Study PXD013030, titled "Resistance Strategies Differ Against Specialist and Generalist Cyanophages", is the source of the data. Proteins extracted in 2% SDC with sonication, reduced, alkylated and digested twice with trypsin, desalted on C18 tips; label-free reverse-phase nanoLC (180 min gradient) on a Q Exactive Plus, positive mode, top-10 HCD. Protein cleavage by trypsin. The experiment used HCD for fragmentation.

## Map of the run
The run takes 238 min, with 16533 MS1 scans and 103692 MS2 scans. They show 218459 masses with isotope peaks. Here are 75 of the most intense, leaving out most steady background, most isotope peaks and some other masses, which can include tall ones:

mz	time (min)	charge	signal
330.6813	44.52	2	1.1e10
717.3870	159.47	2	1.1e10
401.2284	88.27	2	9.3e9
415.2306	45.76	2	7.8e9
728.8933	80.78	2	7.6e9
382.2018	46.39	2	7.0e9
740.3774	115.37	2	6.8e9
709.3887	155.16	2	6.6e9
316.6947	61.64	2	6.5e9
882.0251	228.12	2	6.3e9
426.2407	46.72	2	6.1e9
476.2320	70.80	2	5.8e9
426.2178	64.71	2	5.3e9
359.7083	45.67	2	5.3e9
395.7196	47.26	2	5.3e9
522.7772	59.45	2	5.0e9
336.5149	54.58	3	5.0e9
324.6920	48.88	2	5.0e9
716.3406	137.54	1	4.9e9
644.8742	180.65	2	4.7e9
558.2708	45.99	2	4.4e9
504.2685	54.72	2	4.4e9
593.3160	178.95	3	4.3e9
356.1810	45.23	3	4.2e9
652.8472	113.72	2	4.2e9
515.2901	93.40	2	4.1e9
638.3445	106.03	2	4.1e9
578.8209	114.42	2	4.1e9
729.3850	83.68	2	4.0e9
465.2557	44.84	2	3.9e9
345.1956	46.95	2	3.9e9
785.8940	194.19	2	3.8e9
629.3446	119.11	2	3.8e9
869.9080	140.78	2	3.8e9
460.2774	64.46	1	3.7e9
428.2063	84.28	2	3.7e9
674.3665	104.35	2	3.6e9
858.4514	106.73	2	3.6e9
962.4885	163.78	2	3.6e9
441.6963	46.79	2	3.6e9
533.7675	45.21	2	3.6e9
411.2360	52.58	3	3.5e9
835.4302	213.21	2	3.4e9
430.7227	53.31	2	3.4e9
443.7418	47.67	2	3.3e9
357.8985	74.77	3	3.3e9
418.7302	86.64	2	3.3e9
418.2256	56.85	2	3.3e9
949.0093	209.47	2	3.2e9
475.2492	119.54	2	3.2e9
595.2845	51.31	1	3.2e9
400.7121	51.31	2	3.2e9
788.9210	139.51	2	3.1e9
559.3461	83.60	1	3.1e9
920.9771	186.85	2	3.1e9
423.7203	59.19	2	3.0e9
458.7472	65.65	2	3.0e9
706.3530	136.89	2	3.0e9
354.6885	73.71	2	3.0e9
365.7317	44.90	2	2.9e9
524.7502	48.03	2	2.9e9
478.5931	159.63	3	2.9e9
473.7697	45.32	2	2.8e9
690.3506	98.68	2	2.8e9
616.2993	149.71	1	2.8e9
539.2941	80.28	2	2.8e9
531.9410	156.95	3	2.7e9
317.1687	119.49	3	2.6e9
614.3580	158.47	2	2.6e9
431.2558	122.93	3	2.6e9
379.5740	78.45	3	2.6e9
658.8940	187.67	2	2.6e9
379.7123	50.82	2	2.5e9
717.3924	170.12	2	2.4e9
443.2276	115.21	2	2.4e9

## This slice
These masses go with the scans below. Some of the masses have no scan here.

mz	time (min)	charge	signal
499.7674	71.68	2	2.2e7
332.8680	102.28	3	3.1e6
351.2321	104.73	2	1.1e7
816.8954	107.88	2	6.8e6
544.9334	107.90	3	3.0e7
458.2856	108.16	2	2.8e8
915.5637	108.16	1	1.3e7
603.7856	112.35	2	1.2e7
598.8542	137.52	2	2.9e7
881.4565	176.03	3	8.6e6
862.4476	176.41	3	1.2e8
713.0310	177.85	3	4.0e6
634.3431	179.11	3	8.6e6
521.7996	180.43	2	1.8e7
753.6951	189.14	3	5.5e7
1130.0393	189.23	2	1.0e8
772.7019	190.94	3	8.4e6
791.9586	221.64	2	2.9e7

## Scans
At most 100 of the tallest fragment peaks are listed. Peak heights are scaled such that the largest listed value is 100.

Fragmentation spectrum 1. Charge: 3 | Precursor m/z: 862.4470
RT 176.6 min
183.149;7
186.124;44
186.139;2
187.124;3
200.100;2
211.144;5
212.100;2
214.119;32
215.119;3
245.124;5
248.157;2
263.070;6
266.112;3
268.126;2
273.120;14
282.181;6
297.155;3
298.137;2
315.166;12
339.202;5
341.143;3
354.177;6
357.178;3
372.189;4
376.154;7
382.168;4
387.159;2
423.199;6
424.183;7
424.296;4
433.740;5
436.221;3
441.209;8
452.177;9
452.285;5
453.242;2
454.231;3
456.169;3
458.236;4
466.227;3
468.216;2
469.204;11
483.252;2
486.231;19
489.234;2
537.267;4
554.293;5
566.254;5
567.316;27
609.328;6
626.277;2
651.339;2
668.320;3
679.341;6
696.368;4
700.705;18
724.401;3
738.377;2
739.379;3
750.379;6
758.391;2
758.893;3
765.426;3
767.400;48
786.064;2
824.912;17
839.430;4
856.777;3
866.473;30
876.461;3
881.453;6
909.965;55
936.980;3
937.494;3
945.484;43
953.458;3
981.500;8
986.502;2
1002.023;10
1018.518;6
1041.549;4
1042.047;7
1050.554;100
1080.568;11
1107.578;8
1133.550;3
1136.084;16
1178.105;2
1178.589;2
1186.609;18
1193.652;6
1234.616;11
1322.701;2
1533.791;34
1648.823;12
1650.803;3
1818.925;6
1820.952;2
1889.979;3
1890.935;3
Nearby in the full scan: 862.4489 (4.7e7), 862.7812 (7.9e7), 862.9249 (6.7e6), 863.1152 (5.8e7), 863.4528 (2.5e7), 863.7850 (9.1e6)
Peptide matches:
* NVTGNPLAGIDPNEIVDTRPYTTK, 99%
Annotation: 248.157 (y(2)) | 609.328 (y(5)) | 765.426 (y(6)) | 866.473 (y(7)) | 433.740 (y(7)++) | 981.500 (y(8)) | 1080.568 (y(9)) | 1193.652 (y(10)) | 1322.701 (y(11)) | 1533.791 (y(13)) | 1648.823 (y(14)) | 824.912 (y(14)++) | 881.453 (y(15)++) | 1818.925 (y(16)) | 909.965 (y(16)++) | 945.484 (y(17)++) | 1002.023 (y(18)++) | 1050.554 (y(19)++) | 1107.578 (y(20)++) | 1136.084 (y(21)++) | 1186.609 (y(22)++) | 214.119 (b(2)) | 315.166 (b(3)) | 372.189 (b(4)) | 486.231 (b(5)) | 696.368 (b(7)) | 767.400 (b(8)) | 758.391 (y(13)-H2O++) | 758.893 (y(13)-NH3++) | 1041.549 (y(19)-H2O++) | 1042.047 (y(19)-NH3++) | 1178.105 (y(22)-NH3++) | 297.155 (b(3)-H2O) | 298.137 (b(3)-NH3) | 354.177 (b(4)-H2O) | 468.216 (b(5)-H2O) | 469.204 (b(5)-NH3) | 566.254 (b(6)-NH3) | 679.341 (b(7)-NH3) | 750.379 (b(8)-NH3) | 186.124 (a(2)) | 458.236 (a(5)) | 856.777 (precursor-NH3+++) | 183.149 (int PL-CO) | 211.144 (int PL) | 273.120 (int TGN) | 282.181 (int PLA) | 339.202 (int PLAG) | 341.143 (int PNE) | 357.178 (int NEI) | 452.285 (int PLAGI) | 454.231 (int PNEI) | 567.316 (int PLAGID)
Probable second peptide in the scan: DM[+15.9949]LLTDPAEAADFVAK, charge 2, m/z 861.92; its peaks: 263.070 (b(2)) | 376.154 (b(3)) | 489.234 (b(4)) | 1018.518 (y(10)) | 1133.550 (y(11))

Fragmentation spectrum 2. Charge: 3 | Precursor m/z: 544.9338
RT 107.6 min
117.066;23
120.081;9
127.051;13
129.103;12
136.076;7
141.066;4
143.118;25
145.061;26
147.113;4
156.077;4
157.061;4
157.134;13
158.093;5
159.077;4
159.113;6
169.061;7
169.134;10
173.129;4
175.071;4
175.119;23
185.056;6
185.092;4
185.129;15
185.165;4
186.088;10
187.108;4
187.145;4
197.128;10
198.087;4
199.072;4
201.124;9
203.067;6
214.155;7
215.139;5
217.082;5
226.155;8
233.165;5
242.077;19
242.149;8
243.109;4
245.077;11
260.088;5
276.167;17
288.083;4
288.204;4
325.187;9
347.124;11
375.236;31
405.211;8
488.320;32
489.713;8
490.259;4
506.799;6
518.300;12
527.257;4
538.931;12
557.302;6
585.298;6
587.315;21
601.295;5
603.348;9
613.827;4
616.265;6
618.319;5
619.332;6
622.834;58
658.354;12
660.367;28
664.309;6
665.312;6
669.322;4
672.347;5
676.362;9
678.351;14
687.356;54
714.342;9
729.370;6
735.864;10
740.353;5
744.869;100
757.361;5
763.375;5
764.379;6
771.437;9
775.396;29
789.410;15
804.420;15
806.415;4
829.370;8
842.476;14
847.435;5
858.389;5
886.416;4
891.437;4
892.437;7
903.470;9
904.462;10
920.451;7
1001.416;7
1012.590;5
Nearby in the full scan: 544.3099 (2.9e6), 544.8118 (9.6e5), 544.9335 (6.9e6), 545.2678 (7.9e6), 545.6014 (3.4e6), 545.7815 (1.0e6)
Peptide matches:
* GSDEARLEN[+0.9840]GDISLR, 99%
Annotation: 175.119 (y(1)) | 288.204 (y(2)) | 375.236 (y(3)) | 488.320 (y(4)) | 603.348 (y(5)) | 660.367 (y(6)) | 775.396 (y(7)) | 587.315 (y(10)++) | 622.834 (y(11)++) | 687.356 (y(12)++) | 744.869 (y(13)++) | 145.061 (b(2)) | 260.088 (b(3)) | 616.265 (b(6)) | 858.389 (b(8)) | 158.093 (y(1)-NH3) | 613.827 (y(11)-H2O++) | 678.351 (y(12)-H2O++) | 735.864 (y(13)-H2O++) | 127.051 (b(2)-H2O) | 242.077 (b(3)-H2O) | 117.066 (a(2)) | 538.931 (precursor-H2O+++) | 173.129 (int IS-CO) | 175.071 (int SD-CO) | 185.056 (int SD-H2O) | 201.124 (int IS) | 203.067 (int SD) | 217.082 (int DE-CO) | 245.077 (int DE) | 288.083 (int N[+0.9840]GD)

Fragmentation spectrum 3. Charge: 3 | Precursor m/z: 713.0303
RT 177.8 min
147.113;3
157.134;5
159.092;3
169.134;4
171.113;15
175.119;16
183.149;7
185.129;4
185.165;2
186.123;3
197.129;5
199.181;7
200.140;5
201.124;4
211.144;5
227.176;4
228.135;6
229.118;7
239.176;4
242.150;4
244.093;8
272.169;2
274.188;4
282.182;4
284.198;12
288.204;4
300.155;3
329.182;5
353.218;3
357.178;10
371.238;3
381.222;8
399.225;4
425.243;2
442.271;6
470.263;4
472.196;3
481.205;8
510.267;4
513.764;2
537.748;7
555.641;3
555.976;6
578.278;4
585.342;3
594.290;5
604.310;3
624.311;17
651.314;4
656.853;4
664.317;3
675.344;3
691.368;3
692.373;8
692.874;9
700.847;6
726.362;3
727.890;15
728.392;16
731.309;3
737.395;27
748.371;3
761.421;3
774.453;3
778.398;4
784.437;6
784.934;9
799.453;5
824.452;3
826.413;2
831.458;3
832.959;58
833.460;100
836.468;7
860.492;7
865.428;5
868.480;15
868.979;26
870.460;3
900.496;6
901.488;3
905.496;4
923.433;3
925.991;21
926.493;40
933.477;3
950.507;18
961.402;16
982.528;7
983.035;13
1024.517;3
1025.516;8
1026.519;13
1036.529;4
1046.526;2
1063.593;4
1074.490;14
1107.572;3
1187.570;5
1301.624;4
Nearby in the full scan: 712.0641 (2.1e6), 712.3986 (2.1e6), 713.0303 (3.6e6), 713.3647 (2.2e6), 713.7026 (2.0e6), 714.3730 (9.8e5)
Peptide matches:
* TRPC[+57.0215]SETELLNVINATYR, 99%
Annotation: 175.119 (y(1)) | 510.267 (y(4)) | 624.311 (y(5)) | 737.395 (y(6)) | 836.468 (y(7)) | 950.507 (y(8)) | 1063.593 (y(9)) | 731.309 (b(6)) | 961.402 (b(8)) | 481.205 (b(8)++) | 1074.490 (b(9)) | 537.748 (b(9)++) | 1187.570 (b(10)) | 594.290 (b(10)++) | 1301.624 (b(11)) | 651.314 (b(11)++) | 700.847 (b(12)++) | 933.477 (y(8)-NH3) | 472.196 (b(8)-H2O++) | 470.263 (int ELLN)

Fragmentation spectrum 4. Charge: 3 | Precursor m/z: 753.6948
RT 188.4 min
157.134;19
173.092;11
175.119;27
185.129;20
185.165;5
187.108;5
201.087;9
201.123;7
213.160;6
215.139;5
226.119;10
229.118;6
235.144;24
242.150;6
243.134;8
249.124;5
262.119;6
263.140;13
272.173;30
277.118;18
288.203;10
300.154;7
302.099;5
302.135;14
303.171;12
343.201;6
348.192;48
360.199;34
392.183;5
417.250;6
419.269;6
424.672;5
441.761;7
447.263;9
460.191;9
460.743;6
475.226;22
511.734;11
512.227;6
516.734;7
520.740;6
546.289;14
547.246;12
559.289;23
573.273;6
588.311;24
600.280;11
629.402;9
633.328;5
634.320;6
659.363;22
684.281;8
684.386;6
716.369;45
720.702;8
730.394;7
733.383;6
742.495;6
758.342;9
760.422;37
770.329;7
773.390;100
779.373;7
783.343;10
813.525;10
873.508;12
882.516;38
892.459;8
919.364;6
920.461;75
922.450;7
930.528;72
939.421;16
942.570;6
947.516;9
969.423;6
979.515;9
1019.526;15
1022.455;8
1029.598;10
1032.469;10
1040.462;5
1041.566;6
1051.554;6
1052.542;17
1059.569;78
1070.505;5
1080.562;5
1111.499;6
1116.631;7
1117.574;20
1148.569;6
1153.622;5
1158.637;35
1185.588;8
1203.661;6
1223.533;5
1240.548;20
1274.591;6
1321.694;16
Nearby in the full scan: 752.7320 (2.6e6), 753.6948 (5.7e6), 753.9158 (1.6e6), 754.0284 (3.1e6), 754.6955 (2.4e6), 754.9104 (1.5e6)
Peptide matches:
* YSFEQQGVTAEVFGGALDGQR, 99%
Annotation: 175.119 (y(1)) | 360.199 (y(3)) | 475.226 (y(4)) | 588.311 (y(5)) | 716.369 (y(7)) | 773.390 (y(8)) | 920.461 (y(9)) | 1019.526 (y(10)) | 1148.569 (y(11)) | 939.421 (b(8)) | 1040.462 (b(9)) | 1111.499 (b(10)) | 1240.548 (b(11)) | 922.450 (y(18)-H2O++) | 1022.455 (b(9)-H2O) | 1223.533 (b(11)-NH3) | 242.150 (int GAL) | 262.119 (int FGG) | 300.154 (int AEV) | 302.135 (int TAE)
Probable second peptide in the scan: ALYVEGLTIEELR, charge 2, m/z 753.41; its peaks: 185.129 (b(2)) | 288.203 (y(2)) | 348.192 (b(3)) | 447.263 (b(4)) | 546.289 (y(4)) | 633.328 (b(6)) | 760.422 (y(6)) | 873.508 (y(7)) | 930.528 (y(8)) | 1059.569 (y(9)) | 1158.637 (y(10)) | 1321.694 (y(11))

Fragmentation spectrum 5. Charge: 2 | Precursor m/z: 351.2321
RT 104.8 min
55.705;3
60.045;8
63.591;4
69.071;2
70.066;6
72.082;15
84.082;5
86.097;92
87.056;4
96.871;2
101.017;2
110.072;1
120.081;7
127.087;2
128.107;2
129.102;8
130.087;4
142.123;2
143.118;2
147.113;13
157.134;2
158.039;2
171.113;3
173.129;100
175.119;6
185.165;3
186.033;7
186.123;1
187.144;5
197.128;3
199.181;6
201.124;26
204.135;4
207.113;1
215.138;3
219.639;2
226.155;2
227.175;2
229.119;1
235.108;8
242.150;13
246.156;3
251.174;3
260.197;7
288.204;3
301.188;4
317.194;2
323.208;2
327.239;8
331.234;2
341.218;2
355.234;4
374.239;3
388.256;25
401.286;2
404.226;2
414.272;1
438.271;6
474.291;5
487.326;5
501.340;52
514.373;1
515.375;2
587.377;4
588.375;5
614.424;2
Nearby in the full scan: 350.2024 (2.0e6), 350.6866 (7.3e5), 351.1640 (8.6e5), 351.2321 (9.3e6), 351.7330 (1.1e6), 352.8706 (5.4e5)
Peptide matches:
* SLIGAIK, 99%
Annotation: 147.113 (y(1)) | 260.197 (y(2)) | 331.234 (y(3)) | 388.256 (y(4)) | 501.340 (y(5)) | 251.174 (y(5)++) | 614.424 (y(6)) | 201.124 (b(2)) | 129.102 (y(1)-H2O) | 130.087 (y(1)-NH3) | 60.045 (a(1)) | 173.129 (a(2)) | 143.118 (int IG-CO) | 171.113 (int IG) | 199.181 (int LI-CO) | 227.175 (int LI) | 242.150 (int IGA) | 355.234 (int LIGA) | 84.082 (imm. K-NH3) | 86.097 (imm. L/I)

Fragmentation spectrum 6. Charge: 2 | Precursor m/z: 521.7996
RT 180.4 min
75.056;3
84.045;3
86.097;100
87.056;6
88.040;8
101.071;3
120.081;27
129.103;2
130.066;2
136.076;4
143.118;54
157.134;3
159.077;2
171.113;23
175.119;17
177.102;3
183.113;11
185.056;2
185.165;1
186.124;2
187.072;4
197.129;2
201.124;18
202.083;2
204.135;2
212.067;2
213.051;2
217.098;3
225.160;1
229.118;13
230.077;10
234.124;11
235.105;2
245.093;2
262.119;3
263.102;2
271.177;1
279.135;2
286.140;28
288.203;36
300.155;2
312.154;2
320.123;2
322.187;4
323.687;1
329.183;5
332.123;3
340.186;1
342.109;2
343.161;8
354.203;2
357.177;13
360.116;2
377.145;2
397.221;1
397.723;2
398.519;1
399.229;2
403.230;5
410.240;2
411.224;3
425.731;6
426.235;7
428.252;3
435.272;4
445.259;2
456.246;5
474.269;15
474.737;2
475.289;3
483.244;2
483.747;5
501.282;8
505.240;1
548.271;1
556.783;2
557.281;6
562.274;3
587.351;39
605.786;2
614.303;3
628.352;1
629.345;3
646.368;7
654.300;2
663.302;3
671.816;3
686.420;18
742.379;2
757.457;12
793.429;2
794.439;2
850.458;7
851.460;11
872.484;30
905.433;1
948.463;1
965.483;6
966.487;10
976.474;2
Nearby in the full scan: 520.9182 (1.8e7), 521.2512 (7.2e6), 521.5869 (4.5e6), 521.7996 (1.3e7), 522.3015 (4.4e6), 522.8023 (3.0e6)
Peptide matches:
* GLE[+57.0215]VDLALR, 85%
Annotation: 175.119 (y(1)) | 288.203 (y(2)) | 587.351 (y(5)) | 686.420 (y(6)) | 872.484 (y(7)) | 171.113 (b(2)) | 357.177 (b(3)) | 456.246 (b(4)) | 271.177 (y(2)-NH3) | 143.118 (a(2)) | 329.183 (a(3)) | 428.252 (a(4)) | 201.124 (int DL-CO) | 229.118 (int DL) | 286.140 (int E[+57.0215]V) | 300.155 (int LE[+57.0215]) | 86.097 (imm. L/I) | 88.040 (imm. D)

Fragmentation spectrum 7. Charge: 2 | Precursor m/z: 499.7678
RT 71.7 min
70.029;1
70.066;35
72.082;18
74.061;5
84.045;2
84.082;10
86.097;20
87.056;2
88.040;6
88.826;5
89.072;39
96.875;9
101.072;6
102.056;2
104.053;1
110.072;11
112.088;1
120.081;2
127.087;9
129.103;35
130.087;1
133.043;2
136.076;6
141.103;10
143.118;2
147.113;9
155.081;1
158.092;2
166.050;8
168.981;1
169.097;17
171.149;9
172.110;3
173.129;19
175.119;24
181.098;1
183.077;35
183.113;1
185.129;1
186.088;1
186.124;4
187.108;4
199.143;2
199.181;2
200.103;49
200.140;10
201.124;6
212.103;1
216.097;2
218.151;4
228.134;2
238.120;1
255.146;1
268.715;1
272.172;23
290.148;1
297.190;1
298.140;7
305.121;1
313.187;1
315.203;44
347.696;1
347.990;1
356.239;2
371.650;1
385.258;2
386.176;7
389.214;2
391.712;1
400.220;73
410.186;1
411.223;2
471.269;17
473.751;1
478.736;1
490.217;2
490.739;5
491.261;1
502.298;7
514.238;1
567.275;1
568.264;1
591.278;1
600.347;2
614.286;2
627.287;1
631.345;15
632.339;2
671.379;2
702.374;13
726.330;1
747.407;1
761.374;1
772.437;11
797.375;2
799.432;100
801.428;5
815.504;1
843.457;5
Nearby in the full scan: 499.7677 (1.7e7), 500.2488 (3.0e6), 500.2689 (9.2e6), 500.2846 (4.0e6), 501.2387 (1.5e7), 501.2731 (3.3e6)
Peptide matches:
* AQPAEIVDR, 99%
Annotation: 175.119 (y(1)) | 290.148 (y(2)) | 389.214 (y(3)) | 502.298 (y(4)) | 631.345 (y(5)) | 702.374 (y(6)) | 799.432 (y(7)) | 400.220 (y(7)++) | 200.103 (b(2)) | 158.092 (y(1)-NH3) | 183.077 (b(2)-NH3) | 172.110 (a(2)) | 141.103 (int PA-CO) | 169.097 (int PA) | 298.140 (int PAE) | 411.223 (int PAEI) | 70.066 (imm. P) | 72.082 (imm. V) | 84.045 (imm. E-H2O) | 86.097 (imm. L/I) | 88.040 (imm. D) | 101.072 (imm. Q) | 102.056 (imm. E) | 112.088 (imm. R-NH3)

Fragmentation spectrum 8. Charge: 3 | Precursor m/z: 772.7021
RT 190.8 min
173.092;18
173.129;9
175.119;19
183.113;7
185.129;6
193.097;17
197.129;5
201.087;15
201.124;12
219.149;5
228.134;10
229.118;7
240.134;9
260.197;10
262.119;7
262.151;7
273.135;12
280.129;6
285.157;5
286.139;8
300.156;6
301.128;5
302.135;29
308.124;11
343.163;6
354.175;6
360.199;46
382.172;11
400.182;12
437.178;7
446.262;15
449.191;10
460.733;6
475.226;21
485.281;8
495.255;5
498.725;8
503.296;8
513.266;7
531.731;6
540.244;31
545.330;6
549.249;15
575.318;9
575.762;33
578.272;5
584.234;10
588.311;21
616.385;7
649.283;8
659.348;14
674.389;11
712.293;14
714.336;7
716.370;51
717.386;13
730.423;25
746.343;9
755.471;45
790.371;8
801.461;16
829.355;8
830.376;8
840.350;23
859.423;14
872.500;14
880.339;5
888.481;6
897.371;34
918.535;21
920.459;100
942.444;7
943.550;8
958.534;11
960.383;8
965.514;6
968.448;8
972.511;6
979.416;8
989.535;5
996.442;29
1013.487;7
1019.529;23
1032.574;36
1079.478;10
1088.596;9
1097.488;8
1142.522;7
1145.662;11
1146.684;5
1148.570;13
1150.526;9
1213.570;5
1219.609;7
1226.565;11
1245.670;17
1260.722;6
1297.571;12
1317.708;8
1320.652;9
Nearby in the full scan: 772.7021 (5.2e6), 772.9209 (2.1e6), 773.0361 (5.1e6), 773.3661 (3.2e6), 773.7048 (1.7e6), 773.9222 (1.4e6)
Peptide matches:
* [+57.0215]-YSFEQQGVTAEVFGGALDGQR, 30%
Annotation: 175.119 (y(1)) | 360.199 (y(3)) | 475.226 (y(4)) | 588.311 (y(5)) | 659.348 (y(6)) | 716.370 (y(7)) | 920.459 (y(9)) | 460.733 (y(9)++) | 1019.529 (y(10)) | 1148.570 (y(11)) | 1219.609 (y(12)) | 1320.652 (y(13)) | 308.124 (b(2)) | 584.234 (b(4)) | 712.293 (b(5)) | 840.350 (b(6)) | 897.371 (b(7)) | 996.442 (b(8)) | 1097.488 (b(9)) | 1297.571 (b(11)) | 437.178 (b(3)-H2O) | 979.416 (b(8)-NH3) | 1079.478 (b(9)-H2O) | 1150.526 (b(10)-H2O) | 193.097 (a(1)) | 280.129 (a(2)) | 968.448 (a(8)) | 173.092 (int TA) | 173.129 (int VT-CO) | 183.113 (int VT-H2O) | 185.129 (int AL) | 201.087 (int AE) | 201.124 (int VT) | 229.118 (int EV) | 262.119 (int FGG) | 285.157 (int QGV) | 286.139 (int LDG) | 300.156 (int AEV) | 302.135 (int TAE)

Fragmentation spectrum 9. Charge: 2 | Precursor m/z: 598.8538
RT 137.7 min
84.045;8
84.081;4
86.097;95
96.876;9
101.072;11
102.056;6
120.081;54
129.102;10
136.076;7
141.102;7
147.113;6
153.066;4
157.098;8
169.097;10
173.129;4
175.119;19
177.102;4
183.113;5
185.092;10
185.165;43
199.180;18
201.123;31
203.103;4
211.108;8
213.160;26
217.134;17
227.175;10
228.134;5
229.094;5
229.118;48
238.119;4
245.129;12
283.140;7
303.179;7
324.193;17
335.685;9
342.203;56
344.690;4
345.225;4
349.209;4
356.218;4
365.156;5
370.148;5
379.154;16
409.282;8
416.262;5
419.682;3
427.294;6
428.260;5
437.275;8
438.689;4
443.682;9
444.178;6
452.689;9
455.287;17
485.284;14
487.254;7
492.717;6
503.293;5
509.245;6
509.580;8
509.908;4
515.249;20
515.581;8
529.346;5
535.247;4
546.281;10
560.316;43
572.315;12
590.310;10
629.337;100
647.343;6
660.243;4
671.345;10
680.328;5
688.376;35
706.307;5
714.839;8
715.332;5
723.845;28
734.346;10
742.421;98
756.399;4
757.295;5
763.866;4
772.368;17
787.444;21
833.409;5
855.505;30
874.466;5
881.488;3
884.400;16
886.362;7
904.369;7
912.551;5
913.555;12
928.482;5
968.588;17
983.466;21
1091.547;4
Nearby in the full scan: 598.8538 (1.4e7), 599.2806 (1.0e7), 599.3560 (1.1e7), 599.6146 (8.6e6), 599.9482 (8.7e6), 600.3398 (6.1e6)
Peptide matches:
* EVLILGSGPGVR, 99%
Annotation: 175.119 (y(1)) | 428.260 (y(4)) | 485.284 (y(5)) | 572.315 (y(6)) | 629.337 (y(7)) | 742.421 (y(8)) | 855.505 (y(9)) | 968.588 (y(10)) | 229.118 (b(2)) | 342.203 (b(3)) | 455.287 (b(4)) | 211.108 (b(2)-H2O) | 324.193 (b(3)-H2O) | 437.275 (b(4)-H2O) | 102.056 (a(1)) | 201.123 (a(2)) | 427.294 (a(4)) | 129.102 (int GV-CO) | 157.098 (int GV) | 185.165 (int VL-CO) | 199.180 (int LI-CO) | 213.160 (int VL) | 227.175 (int LI) | 84.045 (imm. E-H2O) | 86.097 (imm. L/I)

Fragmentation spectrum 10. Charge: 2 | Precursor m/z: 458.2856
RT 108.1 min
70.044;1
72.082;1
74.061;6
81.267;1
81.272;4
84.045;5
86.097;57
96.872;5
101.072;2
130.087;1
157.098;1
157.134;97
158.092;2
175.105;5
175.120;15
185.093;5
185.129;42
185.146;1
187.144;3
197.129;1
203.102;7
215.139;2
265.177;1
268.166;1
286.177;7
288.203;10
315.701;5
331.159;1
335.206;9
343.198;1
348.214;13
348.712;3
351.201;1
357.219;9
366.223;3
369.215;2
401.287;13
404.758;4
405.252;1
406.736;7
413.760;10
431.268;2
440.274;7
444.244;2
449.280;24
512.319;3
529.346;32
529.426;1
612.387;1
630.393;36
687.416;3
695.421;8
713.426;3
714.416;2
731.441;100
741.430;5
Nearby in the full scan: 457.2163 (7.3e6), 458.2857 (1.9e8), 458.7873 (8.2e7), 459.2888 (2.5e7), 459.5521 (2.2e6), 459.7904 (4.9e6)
Peptide matches:
* ALTTQLIR, 99%
Annotation: 175.120 (y(1)) | 288.203 (y(2)) | 401.287 (y(3)) | 529.346 (y(4)) | 265.177 (y(4)++) | 630.393 (y(5)) | 315.701 (y(5)++) | 731.441 (y(6)) | 366.223 (y(6)++) | 185.129 (b(2)) | 286.177 (b(3)) | 158.092 (y(1)-NH3) | 512.319 (y(4)-NH3) | 612.387 (y(5)-H2O) | 713.426 (y(6)-H2O) | 714.416 (y(6)-NH3) | 357.219 (y(6)-H2O++) | 413.760 (y(7)-H2O++) | 268.166 (b(3)-H2O) | 369.215 (b(4)-H2O) | 157.134 (a(2)) | 449.280 (precursor-H2O++) | 185.093 (int TT-H2O) | 187.144 (int LT-CO) | 197.129 (int LT-H2O) | 203.102 (int TT) | 215.139 (int LT) | 331.159 (int TTQ) | 343.198 (int TQL) | 444.244 (int LTTQ) | 74.061 (imm. T) | 84.045 (imm. Q-NH3) | 86.097 (imm. L/I) | 101.072 (imm. Q)

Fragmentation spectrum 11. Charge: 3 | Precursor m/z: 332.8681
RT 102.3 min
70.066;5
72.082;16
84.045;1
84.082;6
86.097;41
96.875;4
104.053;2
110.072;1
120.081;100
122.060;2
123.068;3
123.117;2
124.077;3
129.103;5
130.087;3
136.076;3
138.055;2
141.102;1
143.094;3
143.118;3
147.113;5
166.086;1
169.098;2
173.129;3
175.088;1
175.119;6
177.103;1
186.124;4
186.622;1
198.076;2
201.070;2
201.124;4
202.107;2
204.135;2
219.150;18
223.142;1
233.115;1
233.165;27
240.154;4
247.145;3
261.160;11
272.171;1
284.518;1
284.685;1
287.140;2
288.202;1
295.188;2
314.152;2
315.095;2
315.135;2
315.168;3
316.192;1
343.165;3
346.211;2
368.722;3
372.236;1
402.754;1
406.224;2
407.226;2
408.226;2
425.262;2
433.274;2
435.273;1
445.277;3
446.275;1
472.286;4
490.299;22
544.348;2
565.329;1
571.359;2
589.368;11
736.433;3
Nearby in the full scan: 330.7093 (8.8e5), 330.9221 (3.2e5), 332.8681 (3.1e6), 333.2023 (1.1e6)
Peptide matches:
* FLFVGTK[+57.0215]K, 70%
Annotation: 147.113 (y(1)) | 433.274 (y(3)) | 490.299 (y(4)) | 589.368 (y(5)) | 295.188 (y(5)++) | 736.433 (y(6)) | 368.722 (y(6)++) | 425.262 (y(7)++) | 261.160 (b(2)) | 408.226 (b(3)) | 129.103 (y(1)-H2O) | 130.087 (y(1)-NH3) | 472.286 (y(4)-H2O) | 571.359 (y(5)-H2O) | 233.165 (a(2)) | 219.150 (int FV-CO) | 247.145 (int FV) | 72.082 (imm. V) | 84.082 (imm. K-NH3) | 86.097 (imm. L/I) | 120.081 (imm. F)

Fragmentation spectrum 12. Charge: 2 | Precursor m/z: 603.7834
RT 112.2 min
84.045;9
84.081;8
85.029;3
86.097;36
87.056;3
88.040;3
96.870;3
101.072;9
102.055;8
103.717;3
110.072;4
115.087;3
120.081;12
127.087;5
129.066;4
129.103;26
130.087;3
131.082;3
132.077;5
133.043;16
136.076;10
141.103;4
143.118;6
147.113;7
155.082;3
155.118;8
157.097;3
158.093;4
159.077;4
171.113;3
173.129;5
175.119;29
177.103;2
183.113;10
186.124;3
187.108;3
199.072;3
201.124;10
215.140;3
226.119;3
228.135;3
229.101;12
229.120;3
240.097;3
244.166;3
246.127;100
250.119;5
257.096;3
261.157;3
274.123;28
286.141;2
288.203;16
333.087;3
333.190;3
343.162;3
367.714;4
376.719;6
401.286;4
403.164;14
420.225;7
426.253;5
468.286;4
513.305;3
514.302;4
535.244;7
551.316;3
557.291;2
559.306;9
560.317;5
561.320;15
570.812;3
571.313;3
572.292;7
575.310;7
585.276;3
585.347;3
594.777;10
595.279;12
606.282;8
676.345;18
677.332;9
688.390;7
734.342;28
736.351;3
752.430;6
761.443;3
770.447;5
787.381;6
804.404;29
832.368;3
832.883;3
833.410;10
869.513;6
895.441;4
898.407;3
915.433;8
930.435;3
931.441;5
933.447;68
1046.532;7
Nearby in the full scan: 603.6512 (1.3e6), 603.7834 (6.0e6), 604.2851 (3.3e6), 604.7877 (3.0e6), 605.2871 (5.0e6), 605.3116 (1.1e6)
Peptide matches:
* C[+57.0215]LEQDC[+57.0215]LLR, 99%
Annotation: 175.119 (y(1)) | 288.203 (y(2)) | 401.286 (y(3)) | 561.320 (y(4)) | 676.345 (y(5)) | 804.404 (y(6)) | 933.447 (y(7)) | 1046.532 (y(8)) | 274.123 (b(2)) | 403.164 (b(3)) | 158.093 (y(1)-NH3) | 787.381 (y(6)-NH3) | 915.433 (y(7)-H2O) | 133.043 (a(1)) | 246.127 (a(2)) | 594.777 (precursor-H2O++) | 84.045 (imm. E-H2O) | 86.097 (imm. L/I) | 88.040 (imm. D) | 101.072 (imm. Q) | 102.055 (imm. E) | 595.279 (precursor-H2O++ 13C)

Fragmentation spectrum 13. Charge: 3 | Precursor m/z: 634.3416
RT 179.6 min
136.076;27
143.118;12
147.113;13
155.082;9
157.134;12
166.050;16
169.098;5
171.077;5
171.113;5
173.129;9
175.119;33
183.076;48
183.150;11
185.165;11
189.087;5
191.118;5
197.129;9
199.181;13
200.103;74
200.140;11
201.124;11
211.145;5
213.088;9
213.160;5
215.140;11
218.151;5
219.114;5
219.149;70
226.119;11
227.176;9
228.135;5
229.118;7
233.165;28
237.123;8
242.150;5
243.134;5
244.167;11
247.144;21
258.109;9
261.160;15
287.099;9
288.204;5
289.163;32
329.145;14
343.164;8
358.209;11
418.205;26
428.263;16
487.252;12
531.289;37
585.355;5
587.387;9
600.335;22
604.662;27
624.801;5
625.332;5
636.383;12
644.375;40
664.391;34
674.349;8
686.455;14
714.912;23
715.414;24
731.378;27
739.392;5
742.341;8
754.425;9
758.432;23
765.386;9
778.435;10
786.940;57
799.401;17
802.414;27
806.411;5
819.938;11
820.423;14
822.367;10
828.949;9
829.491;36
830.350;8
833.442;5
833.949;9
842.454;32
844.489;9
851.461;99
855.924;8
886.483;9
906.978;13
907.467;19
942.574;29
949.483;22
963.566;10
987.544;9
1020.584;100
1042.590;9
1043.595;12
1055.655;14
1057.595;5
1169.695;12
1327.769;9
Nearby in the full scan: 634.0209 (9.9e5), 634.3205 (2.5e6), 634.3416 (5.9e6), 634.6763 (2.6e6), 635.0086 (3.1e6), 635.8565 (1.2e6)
Peptide matches:
* AQEGSTGTNLLK[+57.0215]LLENR, 90%
Annotation: 175.119 (y(1)) | 289.163 (y(2)) | 418.205 (y(3)) | 531.289 (y(4)) | 644.375 (y(5)) | 829.491 (y(6)) | 942.574 (y(7)) | 1055.655 (y(8)) | 1169.695 (y(9)) | 585.355 (y(9)++) | 1327.769 (y(11)) | 664.391 (y(11)++) | 714.912 (y(12)++) | 758.432 (y(13)++) | 786.940 (y(14)++) | 851.461 (y(15)++) | 200.103 (b(2)) | 329.145 (b(3)) | 842.454 (y(15)-H2O++) | 906.978 (y(16)-NH3++) | 183.076 (b(2)-NH3) | 171.077 (int ST-H2O) | 189.087 (int ST) | 199.181 (int LL-CO) | 200.140 (int NL-CO) | 215.140 (int LE-CO) | 227.176 (int LL) | 228.135 (int NL) | 243.134 (int LE) | 258.109 (int QE) | 715.414 (y(12)++ 13C)

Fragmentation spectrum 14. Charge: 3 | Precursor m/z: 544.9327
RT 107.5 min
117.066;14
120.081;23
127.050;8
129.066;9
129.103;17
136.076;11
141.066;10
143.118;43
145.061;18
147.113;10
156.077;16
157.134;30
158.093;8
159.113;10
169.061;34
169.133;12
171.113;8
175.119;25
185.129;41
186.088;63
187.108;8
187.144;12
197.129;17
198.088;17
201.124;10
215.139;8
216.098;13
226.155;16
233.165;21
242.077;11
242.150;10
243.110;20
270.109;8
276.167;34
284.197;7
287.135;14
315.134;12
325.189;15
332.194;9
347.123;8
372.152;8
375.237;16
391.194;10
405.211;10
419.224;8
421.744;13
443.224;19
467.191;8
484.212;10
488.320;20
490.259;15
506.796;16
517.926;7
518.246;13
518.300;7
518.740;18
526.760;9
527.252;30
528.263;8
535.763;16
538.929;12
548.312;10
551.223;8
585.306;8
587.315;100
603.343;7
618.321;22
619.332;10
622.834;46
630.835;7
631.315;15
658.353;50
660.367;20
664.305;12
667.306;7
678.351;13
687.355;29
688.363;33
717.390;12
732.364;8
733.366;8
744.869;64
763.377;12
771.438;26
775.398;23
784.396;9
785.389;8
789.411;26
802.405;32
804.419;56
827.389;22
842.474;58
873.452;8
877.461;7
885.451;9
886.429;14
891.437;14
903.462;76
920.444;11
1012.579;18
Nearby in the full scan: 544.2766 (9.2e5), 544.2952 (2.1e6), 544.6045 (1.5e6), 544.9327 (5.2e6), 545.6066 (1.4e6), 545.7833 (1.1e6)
Same precursor as scan 2 and at about the same time. Recurring here: that scan's y(4), y(5), y(6), y(7), y(10)++, y(11)++, y(12)++ and y(13)++.
Peptide matches:
* GSDEARLEN[+0.9840]GDISLR, 90%
Annotation: 175.119 (y(1)) | 375.237 (y(3)) | 488.320 (y(4)) | 603.343 (y(5)) | 660.367 (y(6)) | 775.398 (y(7)) | 587.315 (y(10)++) | 622.834 (y(11)++) | 687.355 (y(12)++) | 744.869 (y(13)++) | 145.061 (b(2)) | 158.093 (y(1)-NH3) | 886.429 (y(8)-H2O) | 678.351 (y(12)-H2O++) | 127.050 (b(2)-H2O) | 242.077 (b(3)-H2O) | 117.066 (a(2)) | 538.929 (precursor-H2O+++)

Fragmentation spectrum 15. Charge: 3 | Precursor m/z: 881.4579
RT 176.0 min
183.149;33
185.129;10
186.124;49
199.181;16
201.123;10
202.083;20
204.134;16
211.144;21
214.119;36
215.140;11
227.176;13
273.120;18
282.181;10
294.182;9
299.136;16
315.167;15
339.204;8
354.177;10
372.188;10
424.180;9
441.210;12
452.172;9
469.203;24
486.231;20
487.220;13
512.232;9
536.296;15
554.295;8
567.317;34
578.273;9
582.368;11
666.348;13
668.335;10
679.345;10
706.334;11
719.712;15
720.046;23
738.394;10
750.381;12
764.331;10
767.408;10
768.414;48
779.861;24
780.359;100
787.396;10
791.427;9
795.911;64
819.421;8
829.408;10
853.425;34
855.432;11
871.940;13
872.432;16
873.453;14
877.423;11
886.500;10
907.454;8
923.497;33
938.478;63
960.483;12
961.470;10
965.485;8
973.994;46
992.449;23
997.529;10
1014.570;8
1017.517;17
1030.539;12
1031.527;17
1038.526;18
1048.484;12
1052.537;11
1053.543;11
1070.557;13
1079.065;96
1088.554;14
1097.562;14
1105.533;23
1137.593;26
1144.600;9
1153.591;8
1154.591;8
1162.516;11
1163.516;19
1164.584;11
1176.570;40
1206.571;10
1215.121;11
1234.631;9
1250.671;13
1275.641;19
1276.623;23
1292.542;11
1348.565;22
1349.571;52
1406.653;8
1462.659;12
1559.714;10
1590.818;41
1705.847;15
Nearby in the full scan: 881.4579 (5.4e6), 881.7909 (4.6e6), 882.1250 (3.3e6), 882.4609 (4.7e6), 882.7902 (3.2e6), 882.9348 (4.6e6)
Peptide matches: no reliable match

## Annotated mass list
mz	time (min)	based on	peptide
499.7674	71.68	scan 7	AQPAEIVDR
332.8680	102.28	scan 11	FLFVGTK[+57.0215]K (uncertain)
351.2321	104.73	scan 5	SLIGAIK
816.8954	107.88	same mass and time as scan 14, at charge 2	GSDEARLEN[+0.9840]GDISLR
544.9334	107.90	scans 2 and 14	GSDEARLEN[+0.9840]GDISLR
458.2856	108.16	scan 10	ALTTQLIR
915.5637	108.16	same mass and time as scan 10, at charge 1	ALTTQLIR
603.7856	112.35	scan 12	C[+57.0215]LEQDC[+57.0215]LLR
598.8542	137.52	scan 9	EVLILGSGPGVR
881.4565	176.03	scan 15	unlabelled
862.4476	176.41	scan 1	NVTGNPLAGIDPNEIVDTRPYTTK
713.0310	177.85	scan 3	TRPC[+57.0215]SETELLNVINATYR
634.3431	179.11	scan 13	AQEGSTGTNLLK[+57.0215]LLENR
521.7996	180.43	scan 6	GLE[+57.0215]VDLALR
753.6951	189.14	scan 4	YSFEQQGVTAEVFGGALDGQR
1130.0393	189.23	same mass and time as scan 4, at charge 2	YSFEQQGVTAEVFGGALDGQR
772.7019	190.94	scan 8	[+57.0215]-YSFEQQGVTAEVFGGALDGQR (only a guess)
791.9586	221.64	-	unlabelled